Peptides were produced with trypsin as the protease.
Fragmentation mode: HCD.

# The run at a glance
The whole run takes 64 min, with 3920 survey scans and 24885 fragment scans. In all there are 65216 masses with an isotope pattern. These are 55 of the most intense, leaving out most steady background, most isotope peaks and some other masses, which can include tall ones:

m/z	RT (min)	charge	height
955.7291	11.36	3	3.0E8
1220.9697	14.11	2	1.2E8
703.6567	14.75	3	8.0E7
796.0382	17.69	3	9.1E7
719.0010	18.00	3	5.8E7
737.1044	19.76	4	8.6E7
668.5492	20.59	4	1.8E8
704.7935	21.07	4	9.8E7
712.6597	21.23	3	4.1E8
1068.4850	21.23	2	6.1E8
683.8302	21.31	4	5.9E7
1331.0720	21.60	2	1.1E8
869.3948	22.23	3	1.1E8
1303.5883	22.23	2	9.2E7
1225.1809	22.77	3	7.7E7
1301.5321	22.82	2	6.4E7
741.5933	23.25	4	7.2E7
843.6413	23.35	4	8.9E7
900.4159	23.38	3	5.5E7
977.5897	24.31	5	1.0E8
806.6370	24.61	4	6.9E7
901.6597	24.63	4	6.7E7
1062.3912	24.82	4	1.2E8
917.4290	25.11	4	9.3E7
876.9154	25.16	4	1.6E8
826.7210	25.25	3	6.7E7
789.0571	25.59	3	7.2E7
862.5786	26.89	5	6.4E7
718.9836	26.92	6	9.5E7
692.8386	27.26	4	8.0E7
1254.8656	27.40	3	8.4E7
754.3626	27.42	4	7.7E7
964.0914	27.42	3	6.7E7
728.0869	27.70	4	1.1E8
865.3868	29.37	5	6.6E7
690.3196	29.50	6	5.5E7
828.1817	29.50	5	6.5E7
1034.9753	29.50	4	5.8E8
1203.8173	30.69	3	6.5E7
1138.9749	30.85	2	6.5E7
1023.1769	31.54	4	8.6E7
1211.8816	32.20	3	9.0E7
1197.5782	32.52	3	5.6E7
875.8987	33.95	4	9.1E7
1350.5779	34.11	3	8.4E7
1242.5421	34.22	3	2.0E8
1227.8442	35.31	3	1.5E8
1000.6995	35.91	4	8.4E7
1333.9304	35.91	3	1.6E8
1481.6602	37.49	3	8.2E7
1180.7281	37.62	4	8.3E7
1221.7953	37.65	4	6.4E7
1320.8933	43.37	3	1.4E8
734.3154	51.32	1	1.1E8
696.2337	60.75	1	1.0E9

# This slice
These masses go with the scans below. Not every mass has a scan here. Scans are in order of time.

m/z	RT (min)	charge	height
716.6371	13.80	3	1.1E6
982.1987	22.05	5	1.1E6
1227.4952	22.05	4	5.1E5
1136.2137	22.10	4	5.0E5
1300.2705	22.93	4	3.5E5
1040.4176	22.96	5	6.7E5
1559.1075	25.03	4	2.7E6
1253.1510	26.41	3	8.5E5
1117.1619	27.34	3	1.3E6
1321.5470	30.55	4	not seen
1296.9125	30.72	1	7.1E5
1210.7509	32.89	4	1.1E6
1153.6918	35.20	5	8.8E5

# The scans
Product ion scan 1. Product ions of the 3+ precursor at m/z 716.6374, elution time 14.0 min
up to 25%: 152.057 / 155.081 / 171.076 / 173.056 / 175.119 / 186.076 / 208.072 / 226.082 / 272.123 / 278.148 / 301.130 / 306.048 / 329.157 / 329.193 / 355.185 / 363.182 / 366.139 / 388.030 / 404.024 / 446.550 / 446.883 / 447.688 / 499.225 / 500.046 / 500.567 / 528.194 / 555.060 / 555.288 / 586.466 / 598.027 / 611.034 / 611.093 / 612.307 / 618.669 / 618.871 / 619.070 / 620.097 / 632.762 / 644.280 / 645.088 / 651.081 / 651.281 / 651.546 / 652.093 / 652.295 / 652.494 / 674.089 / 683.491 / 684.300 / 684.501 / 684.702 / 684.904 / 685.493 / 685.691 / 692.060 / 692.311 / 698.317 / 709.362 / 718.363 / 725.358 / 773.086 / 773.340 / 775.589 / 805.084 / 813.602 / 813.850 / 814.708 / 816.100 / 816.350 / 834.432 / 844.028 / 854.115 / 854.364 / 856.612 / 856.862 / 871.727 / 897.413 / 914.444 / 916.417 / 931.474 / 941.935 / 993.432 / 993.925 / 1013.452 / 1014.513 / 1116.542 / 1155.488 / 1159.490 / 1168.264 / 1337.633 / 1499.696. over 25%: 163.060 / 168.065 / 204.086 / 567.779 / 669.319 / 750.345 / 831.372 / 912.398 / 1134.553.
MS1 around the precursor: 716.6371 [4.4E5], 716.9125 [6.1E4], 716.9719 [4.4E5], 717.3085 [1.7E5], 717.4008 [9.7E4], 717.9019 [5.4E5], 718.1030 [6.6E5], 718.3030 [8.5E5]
Assigned peaks:
y1 175.119
b2 301.130
b4 2+ 272.123
b5 644.280
oxonium HexNAc-2H2O 168.065
oxonium HexNAc-H2O 186.076
oxonium HexNAc 204.086
oxonium HexHexNAc 366.139
Y2 3+ 446.550
Y3 3+ 500.567
oxonium Hex2HexNAc 528.194
Y1 2+ 567.779
Y2 2+ 669.319
Y3 2+ 750.345
Y4 2+ 831.372
Y5 2+ 912.398
Y0 931.474
Y1 1134.553
Y2 1337.633
Y3 1499.696
Y2 3+ isotope 446.883
Peptide matches: {"YHN[Glycan:HexNAc2Hex5]QTLR": "fairly high"}

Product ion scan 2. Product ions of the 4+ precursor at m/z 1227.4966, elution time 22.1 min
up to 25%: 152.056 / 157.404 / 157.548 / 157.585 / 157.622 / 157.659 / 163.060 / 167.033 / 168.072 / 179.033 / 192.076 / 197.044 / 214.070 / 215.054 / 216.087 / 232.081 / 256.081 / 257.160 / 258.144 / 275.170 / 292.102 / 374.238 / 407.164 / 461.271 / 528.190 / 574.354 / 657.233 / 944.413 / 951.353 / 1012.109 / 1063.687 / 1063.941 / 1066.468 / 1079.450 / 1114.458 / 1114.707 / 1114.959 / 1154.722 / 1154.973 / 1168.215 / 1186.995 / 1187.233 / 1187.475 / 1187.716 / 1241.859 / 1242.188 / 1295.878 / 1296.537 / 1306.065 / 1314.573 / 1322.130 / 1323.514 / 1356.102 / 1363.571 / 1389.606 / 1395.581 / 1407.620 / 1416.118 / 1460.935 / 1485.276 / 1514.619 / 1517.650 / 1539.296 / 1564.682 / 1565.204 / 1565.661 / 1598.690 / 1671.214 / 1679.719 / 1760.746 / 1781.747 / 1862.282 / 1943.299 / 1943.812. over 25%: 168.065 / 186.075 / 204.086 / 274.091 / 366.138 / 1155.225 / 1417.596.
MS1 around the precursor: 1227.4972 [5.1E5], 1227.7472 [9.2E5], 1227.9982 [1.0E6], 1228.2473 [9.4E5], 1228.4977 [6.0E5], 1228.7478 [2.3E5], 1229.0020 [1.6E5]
Assigned peaks:
y2 275.170
y3 374.238
y4 461.271
y5 574.354
b8 951.353
b9 1079.450
b11 1323.514
y2-H2O 257.160
y2-NH3 258.144
oxonium HexNAc-2H2O 168.065
oxonium HexNAc-H2O 186.075
oxonium HexNAc 204.086
oxonium NeuAc-H2O 274.091
oxonium NeuAc 292.102
oxonium HexHexNAc 366.138
oxonium Hex2HexNAc 528.190
oxonium HexHexNAcNeuAc 657.233
Y1 3+ 944.413
Y2 3+ 1012.109
Y0 2+ 1314.573
Y1 2+ 1416.118
Y2 2+ 1517.650
Y3 2+ 1598.690
Y4 2+ 1679.719
Y5 2+ 1760.746
Peptide matches: {"WGHSEC[Carbamidomethyl]GHKEDAAVN[Glycan:HexNAc5Hex6NeuAc1]C[Carbamidomethyl]TDISVQK": "fairly high"}

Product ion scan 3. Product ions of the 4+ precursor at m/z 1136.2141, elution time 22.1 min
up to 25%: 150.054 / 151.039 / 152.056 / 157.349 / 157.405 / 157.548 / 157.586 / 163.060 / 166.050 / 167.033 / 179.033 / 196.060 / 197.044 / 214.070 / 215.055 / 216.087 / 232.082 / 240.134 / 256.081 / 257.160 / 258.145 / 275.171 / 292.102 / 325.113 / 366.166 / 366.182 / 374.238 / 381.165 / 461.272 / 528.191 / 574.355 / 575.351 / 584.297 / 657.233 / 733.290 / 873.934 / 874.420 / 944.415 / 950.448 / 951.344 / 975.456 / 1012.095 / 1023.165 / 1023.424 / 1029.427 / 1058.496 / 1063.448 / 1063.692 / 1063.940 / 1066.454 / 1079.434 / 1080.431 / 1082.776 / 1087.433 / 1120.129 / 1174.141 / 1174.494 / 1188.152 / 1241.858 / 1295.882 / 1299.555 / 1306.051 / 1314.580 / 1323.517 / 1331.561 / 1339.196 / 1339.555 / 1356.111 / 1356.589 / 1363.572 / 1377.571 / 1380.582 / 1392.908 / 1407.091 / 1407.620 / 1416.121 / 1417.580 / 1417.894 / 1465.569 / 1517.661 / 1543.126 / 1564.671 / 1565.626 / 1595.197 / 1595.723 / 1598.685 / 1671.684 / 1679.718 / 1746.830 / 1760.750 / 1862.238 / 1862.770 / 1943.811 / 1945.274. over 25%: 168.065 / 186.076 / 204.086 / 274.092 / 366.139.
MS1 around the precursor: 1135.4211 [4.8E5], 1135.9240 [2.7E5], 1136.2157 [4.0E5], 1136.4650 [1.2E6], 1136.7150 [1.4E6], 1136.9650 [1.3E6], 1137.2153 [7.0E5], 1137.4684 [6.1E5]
Assigned peaks:
y2 275.171
y3 374.238
y4 461.272
y5 574.355
y8 950.448
b3 381.165
b8 951.344
b9 1079.434
b11 1323.517
b13 1465.569
b13 2+ 733.290
b14 1564.671
y2-H2O 257.160
y2-NH3 258.145
oxonium HexNAc-2H2O 168.065
oxonium HexNAc-H2O 186.076
oxonium HexNAc 204.086
oxonium NeuAc-H2O 274.092
oxonium NeuAc 292.102
oxonium HexHexNAc 366.139
oxonium Hex2HexNAc 528.191
oxonium HexHexNAcNeuAc 657.233
Y1 3+ 944.415
Y2 3+ 1012.095
Y4 3+ 1120.129
Y5 3+ 1174.141
Y0 2+ 1314.580
Y1 2+ 1416.121
Y2 2+ 1517.661
Y3 2+ 1598.685
Y4 2+ 1679.718
Y5 2+ 1760.750
b9 isotope 1080.431
Peptide matches: {"WGHSEC[Carbamidomethyl]GHKEDAAVN[Glycan:HexNAc4Hex5NeuAc1]C[Carbamidomethyl]TDISVQK": "fairly high"}

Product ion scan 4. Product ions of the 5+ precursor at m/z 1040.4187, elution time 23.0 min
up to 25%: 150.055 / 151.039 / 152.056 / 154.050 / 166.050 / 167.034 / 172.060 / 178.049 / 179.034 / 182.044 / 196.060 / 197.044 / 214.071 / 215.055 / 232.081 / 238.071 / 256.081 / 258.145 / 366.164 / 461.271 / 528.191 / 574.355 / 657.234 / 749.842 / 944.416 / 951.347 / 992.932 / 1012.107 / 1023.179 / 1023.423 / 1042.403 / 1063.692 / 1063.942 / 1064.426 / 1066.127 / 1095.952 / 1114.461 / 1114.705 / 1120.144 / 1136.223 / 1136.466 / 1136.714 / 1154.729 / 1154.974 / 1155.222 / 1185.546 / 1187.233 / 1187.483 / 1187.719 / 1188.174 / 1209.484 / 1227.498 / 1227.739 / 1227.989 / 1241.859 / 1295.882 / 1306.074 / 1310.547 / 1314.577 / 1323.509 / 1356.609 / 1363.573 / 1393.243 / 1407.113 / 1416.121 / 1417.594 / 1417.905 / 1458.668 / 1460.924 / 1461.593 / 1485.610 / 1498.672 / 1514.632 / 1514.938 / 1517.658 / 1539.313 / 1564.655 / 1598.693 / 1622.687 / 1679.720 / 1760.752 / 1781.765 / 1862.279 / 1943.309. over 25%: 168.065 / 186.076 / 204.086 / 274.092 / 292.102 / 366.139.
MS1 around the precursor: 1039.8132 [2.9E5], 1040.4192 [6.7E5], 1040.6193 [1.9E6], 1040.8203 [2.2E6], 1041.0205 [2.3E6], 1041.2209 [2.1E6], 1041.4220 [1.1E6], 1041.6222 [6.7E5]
Assigned peaks:
y4 461.271
y5 574.355
b8 951.347
b11 1323.509
b14 1564.655
y2-NH3 258.145
oxonium HexNAc-2H2O 168.065
oxonium HexNAc-H2O 186.076
oxonium HexNAc 204.086
oxonium NeuAc-H2O 274.092
oxonium NeuAc 292.102
oxonium HexHexNAc 366.139
oxonium Hex2HexNAc 528.191
oxonium HexHexNAcNeuAc 657.234
Y1 3+ 944.416
Y2 3+ 1012.107
Y3 3+ 1066.127
Y4 3+ 1120.144
Y0 2+ 1314.577
Y1 2+ 1416.121
Y2 2+ 1517.658
Y3 2+ 1598.693
Y4 2+ 1679.720
Y5 2+ 1760.752
Peptide matches: {"WGHSEC[Carbamidomethyl]GHKEDAAVN[Glycan:HexNAc5Hex6NeuAc2]C[Carbamidomethyl]TDISVQK": "fairly high"}

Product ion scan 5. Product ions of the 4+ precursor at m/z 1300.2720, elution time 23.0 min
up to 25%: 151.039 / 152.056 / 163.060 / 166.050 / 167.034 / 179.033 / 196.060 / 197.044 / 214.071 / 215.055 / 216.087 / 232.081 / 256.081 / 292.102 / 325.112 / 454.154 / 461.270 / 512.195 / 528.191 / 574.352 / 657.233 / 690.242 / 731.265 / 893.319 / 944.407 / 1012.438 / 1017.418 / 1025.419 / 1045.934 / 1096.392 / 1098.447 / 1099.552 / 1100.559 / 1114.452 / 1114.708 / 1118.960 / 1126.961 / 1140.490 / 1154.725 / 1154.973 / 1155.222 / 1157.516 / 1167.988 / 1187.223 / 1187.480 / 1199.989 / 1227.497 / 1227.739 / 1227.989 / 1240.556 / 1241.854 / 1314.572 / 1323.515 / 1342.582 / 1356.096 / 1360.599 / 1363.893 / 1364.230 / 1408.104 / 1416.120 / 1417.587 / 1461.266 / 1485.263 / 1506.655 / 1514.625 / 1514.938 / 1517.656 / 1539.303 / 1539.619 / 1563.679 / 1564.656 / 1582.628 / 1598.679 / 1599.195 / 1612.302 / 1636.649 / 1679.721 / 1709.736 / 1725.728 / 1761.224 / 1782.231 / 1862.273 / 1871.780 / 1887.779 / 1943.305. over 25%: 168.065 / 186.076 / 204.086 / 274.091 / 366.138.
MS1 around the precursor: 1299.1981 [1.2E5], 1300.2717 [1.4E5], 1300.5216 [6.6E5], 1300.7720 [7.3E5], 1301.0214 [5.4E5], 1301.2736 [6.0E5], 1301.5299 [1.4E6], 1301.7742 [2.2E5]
Assigned peaks: none made
Peptide matches: no reliable match

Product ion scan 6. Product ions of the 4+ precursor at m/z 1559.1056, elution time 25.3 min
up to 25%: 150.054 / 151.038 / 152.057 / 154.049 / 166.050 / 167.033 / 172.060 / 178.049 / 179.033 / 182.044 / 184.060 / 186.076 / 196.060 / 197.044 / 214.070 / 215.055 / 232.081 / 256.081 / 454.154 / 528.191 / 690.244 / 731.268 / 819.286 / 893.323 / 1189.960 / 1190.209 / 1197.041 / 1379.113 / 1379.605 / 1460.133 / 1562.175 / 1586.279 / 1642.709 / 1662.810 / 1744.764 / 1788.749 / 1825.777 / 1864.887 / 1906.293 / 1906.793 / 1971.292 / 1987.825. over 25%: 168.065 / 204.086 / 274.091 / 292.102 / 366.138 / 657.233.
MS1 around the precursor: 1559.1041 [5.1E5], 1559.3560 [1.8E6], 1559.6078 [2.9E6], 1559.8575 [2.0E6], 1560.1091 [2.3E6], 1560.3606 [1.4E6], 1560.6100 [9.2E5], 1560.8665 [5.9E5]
Assigned peaks: none made
Peptide matches: no peptide assigned

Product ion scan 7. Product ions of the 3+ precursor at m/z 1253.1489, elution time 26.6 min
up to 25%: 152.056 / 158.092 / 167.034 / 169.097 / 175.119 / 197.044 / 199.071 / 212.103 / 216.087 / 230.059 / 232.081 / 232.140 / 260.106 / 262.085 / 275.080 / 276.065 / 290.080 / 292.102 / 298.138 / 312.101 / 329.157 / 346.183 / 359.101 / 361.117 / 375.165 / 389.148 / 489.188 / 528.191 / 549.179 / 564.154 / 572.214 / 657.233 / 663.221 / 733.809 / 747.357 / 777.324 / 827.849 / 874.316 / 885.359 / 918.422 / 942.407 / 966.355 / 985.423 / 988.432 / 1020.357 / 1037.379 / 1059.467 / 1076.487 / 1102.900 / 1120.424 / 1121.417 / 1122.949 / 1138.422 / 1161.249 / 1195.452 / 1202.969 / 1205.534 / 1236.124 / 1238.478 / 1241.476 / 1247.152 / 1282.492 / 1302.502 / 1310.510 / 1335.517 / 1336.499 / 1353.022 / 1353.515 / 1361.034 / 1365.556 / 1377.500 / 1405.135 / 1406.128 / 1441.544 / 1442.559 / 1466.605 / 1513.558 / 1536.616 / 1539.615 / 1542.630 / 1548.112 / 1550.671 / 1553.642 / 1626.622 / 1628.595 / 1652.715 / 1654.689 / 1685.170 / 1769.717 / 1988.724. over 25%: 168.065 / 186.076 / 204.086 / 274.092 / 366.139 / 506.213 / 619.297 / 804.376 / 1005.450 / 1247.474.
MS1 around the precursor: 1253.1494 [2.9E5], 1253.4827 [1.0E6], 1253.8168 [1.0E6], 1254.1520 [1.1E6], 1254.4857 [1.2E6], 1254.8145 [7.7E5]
Assigned peaks:
y1 175.119
y2 232.140
y3 346.183
y4 506.213
y5 619.297
y6 747.357
y7 804.376
y8 918.422
y9 1005.450
y10 1076.487
y11 1205.534
y12 1365.556
y13 1466.605
y13 2+ 733.809
y14 1553.642
y14 2+ 777.324
y15 1654.689
y15 2+ 827.849
y16 1769.717
y16 2+ 885.359
y18 2+ 985.423
y20 2+ 1122.949
y21 2+ 1202.969
y22 2+ 1238.478
y24 2+ 1310.510
y25 2+ 1361.034
y26 2+ 1442.559
y28 2+ 1548.112
b2 260.106
b3 389.148
b4 549.179
b5 663.221
b7 874.316
b8 1037.379
b9 1138.422
b10 1195.452
b11 1282.492
b12 1353.515
b13 1513.558
b17 1988.724
y1-NH3 158.092
y3-NH3 329.157
y4-NH3 489.188
y9-NH3 988.432
y10-NH3 1059.467
y14-NH3 1536.616
b8-NH3 1020.357
b9-H2O 1120.424
b12-H2O 1335.517
b12-NH3 1336.499
p-H2O 3+ 1247.152
p-NH3 3+ 1247.474
internal NP 212.103
internal TC[Carbamidomethyl] 262.085
internal C[Carbamidomethyl]N 275.080
internal C[Carbamidomethyl]D 276.065
internal C[Carbamidomethyl]E 290.080
internal C[Carbamidomethyl]EA 361.117
internal PNY 375.165
internal C[Carbamidomethyl]EC[Carbamidomethyl]N 564.154
b9-H2O isotope 1121.417
Peptide matches: {"VC[Carbamidomethyl]EC[Carbamidomethyl]NPNYTGSAC[Carbamidomethyl]DC[Carbamidomethyl]SLDTSTC[Carbamidomethyl]EASNGQIC[Carbamidomethyl]NGR": "high"}

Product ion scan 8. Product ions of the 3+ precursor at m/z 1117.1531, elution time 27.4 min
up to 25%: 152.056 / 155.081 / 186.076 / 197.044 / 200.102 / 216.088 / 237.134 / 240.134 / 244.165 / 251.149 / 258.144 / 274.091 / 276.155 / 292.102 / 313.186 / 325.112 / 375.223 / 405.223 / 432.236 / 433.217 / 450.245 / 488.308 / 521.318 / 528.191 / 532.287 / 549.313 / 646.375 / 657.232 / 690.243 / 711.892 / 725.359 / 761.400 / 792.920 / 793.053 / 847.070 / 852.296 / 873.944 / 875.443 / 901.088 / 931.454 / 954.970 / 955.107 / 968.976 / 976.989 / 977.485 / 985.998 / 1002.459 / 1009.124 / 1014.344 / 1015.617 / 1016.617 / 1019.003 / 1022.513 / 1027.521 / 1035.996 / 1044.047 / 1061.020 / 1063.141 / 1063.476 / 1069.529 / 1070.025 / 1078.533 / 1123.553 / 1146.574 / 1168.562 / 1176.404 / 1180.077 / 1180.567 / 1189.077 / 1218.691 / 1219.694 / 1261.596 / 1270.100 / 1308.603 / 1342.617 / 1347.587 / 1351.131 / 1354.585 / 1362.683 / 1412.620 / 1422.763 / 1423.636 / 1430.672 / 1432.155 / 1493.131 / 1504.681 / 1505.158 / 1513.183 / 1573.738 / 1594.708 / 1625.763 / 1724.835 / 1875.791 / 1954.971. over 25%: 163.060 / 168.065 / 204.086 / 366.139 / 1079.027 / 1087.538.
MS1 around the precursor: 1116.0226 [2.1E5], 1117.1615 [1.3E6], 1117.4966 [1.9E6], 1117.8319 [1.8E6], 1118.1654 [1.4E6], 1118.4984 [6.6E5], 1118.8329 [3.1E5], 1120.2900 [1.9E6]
Assigned peaks:
y2 276.155
y3 375.223
y4 488.308
y6 646.375
y7 761.400
y8 875.443
y9 1022.513
y10 1123.553
b2 200.102
b3 313.186
b4 450.245
b5 549.313
y2-H2O 258.144
b4-H2O 432.236
b4-NH3 433.217
b5-NH3 532.287
b10-H2O 1078.533
b12-NH3 1308.603
a5 521.318
oxonium HexNAc-2H2O 168.065
oxonium HexNAc-H2O 186.076
oxonium HexNAc 204.086
oxonium HexHexNAc 366.139
oxonium Hex2HexNAc 528.191
Y1 3+ 725.359
Y2 3+ 793.053
Y3 3+ 847.070
Y4 3+ 901.088
Y5 3+ 955.107
Y0 2+ 985.998
Y1 2+ 1087.538
Y2 2+ 1189.077
Y3 2+ 1270.100
Y4 2+ 1351.131
Y5 2+ 1432.155
internal HV 237.134
internal IH 251.149
Peptide matches: {"QAIHVGNQTFNDGTIVEK with an N-glycan of about 1378 Da, composition not settled": "fairly high"}

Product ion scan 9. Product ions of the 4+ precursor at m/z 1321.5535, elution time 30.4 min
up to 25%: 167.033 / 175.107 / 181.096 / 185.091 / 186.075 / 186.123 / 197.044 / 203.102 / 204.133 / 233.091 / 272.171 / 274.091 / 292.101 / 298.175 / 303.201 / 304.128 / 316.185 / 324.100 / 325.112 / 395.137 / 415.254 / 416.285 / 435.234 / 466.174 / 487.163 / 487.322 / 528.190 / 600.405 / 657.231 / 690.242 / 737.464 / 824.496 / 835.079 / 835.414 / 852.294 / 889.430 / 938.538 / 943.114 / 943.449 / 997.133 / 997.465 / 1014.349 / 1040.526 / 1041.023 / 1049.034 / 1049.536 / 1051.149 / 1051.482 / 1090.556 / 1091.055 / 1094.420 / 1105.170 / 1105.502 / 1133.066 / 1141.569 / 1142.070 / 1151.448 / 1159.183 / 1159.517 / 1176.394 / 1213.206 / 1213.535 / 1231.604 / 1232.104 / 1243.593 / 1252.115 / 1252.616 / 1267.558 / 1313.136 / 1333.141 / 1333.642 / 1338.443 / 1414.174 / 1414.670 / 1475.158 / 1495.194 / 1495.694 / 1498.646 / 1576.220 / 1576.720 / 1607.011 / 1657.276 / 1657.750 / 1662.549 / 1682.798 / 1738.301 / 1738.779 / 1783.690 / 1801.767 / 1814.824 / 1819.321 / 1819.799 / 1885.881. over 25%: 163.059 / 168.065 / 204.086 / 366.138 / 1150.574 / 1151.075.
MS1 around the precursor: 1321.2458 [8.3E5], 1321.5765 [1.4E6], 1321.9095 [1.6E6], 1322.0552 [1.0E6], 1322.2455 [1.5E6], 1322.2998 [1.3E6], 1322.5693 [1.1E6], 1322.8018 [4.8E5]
Assigned peaks: none made
Peptide matches: unassigned

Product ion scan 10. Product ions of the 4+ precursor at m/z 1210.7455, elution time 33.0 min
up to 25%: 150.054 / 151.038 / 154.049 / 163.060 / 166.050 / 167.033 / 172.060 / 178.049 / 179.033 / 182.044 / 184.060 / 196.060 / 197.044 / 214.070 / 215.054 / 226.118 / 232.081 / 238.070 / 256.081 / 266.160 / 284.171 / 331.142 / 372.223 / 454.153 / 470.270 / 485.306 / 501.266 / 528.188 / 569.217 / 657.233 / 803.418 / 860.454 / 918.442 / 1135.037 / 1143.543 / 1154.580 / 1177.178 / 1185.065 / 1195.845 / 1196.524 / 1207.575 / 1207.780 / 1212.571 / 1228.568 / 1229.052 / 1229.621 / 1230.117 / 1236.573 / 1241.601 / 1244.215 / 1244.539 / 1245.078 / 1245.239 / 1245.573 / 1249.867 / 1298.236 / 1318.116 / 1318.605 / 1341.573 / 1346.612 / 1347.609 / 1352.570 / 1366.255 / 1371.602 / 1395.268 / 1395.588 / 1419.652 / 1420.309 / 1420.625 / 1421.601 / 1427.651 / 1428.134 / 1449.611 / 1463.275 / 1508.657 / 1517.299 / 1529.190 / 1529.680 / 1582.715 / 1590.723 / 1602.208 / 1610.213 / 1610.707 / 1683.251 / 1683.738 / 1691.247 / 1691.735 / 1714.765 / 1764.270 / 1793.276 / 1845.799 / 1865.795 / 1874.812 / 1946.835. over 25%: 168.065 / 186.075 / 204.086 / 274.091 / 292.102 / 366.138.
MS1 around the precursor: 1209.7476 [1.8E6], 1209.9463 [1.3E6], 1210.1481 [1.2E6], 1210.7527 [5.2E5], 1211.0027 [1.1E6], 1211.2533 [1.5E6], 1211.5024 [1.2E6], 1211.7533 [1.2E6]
Assigned peaks:
y2 284.171
y4 470.270
y6 803.418
y7 918.442
y9 1154.580
y10 1241.601
b3 331.142
y2-H2O 266.160
oxonium HexNAc-2H2O 168.065
oxonium HexNAc-H2O 186.075
oxonium HexNAc 204.086
oxonium NeuAc-H2O 274.091
oxonium NeuAc 292.102
oxonium HexHexNAc 366.138
oxonium Hex2HexNAc 528.188
oxonium HexHexNAcNeuAc 657.233
Y0 2+ 1143.543
Y1 2+ 1245.078
Y2 2+ 1346.612
Y2+Fuc 2+ 1419.652
Y3 2+ 1427.651
Y4 2+ 1508.657
Y1 2+ isotope 1245.573
Peptide matches: {"C[Carbamidomethyl]GLSQSQGN[Glycan:HexNAc5Hex5Fuc1NeuAc2]LSHVDWFSVHK": "fairly high"}

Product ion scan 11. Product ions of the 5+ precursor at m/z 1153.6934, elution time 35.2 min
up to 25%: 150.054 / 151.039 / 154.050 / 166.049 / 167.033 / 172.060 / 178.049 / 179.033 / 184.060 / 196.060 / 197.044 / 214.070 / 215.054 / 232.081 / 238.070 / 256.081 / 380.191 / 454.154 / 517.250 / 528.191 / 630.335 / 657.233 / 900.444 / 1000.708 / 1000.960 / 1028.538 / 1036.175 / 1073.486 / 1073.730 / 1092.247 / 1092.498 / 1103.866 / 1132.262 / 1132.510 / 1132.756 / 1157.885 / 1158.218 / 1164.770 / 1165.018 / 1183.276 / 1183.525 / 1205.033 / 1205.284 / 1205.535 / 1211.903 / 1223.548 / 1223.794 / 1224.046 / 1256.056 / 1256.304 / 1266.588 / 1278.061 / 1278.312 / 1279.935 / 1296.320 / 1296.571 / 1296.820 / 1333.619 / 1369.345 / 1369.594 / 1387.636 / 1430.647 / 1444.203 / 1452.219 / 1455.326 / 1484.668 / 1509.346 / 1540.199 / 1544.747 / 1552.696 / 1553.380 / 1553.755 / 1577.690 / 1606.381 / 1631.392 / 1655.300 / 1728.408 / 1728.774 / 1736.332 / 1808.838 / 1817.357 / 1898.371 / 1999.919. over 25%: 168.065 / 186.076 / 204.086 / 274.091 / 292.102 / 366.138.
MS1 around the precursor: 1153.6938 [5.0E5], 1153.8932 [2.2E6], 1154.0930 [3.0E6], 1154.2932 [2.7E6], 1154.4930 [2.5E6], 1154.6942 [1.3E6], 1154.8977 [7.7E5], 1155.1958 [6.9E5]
Assigned peaks:
y8 900.444
y9 1028.538
b3 380.191
b4 517.250
b5 630.335
oxonium HexNAc-2H2O 168.065
oxonium HexNAc-H2O 186.076
oxonium HexNAc 204.086
oxonium NeuAc-H2O 274.091
oxonium NeuAc 292.102
oxonium HexHexNAc 366.138
oxonium Hex2HexNAc 528.191
oxonium HexHexNAcNeuAc 657.233
Y1 3+ 1036.175
Y2 3+ 1103.866
Y3 3+ 1157.885
Y4 3+ 1211.903
Y0 2+ 1452.219
Y1 2+ 1553.755
Y2 2+ 1655.300
Y3 2+ 1736.332
Y4 2+ 1817.357
Y5 2+ 1898.371
Y3 3+ isotope 1158.218
Peptide matches: {"ELHHLQEQN[Glycan:HexNAc5Hex6NeuAc3]VSNAFLDKGEFYIGSK": "fairly high"}

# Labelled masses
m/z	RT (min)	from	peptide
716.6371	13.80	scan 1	YHN[Glycan:HexNAc2Hex5]QTLR
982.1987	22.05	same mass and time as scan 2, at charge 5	WGHSEC[Carbamidomethyl]GHKEDAAVN[Glycan:HexNAc5Hex6NeuAc1]C[Carbamidomethyl]TDISVQK
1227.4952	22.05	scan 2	WGHSEC[Carbamidomethyl]GHKEDAAVN[Glycan:HexNAc5Hex6NeuAc1]C[Carbamidomethyl]TDISVQK
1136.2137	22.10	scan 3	WGHSEC[Carbamidomethyl]GHKEDAAVN[Glycan:HexNAc4Hex5NeuAc1]C[Carbamidomethyl]TDISVQK
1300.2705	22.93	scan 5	unknown
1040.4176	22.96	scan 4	WGHSEC[Carbamidomethyl]GHKEDAAVN[Glycan:HexNAc5Hex6NeuAc2]C[Carbamidomethyl]TDISVQK
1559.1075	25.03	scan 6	unknown
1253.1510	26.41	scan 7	VC[Carbamidomethyl]EC[Carbamidomethyl]NPNYTGSAC[Carbamidomethyl]DC[Carbamidomethyl]SLDTSTC[Carbamidomethyl]EASNGQIC[Carbamidomethyl]NGR
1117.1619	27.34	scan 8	QAIHVGNQTFNDGTIVEK plus an N-glycan near 1378 Da; its composition is open
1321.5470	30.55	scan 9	unknown
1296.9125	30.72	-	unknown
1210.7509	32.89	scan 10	C[Carbamidomethyl]GLSQSQGN[Glycan:HexNAc5Hex5Fuc1NeuAc2]LSHVDWFSVHK
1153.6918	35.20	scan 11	ELHHLQEQN[Glycan:HexNAc5Hex6NeuAc3]VSNAFLDKGEFYIGSK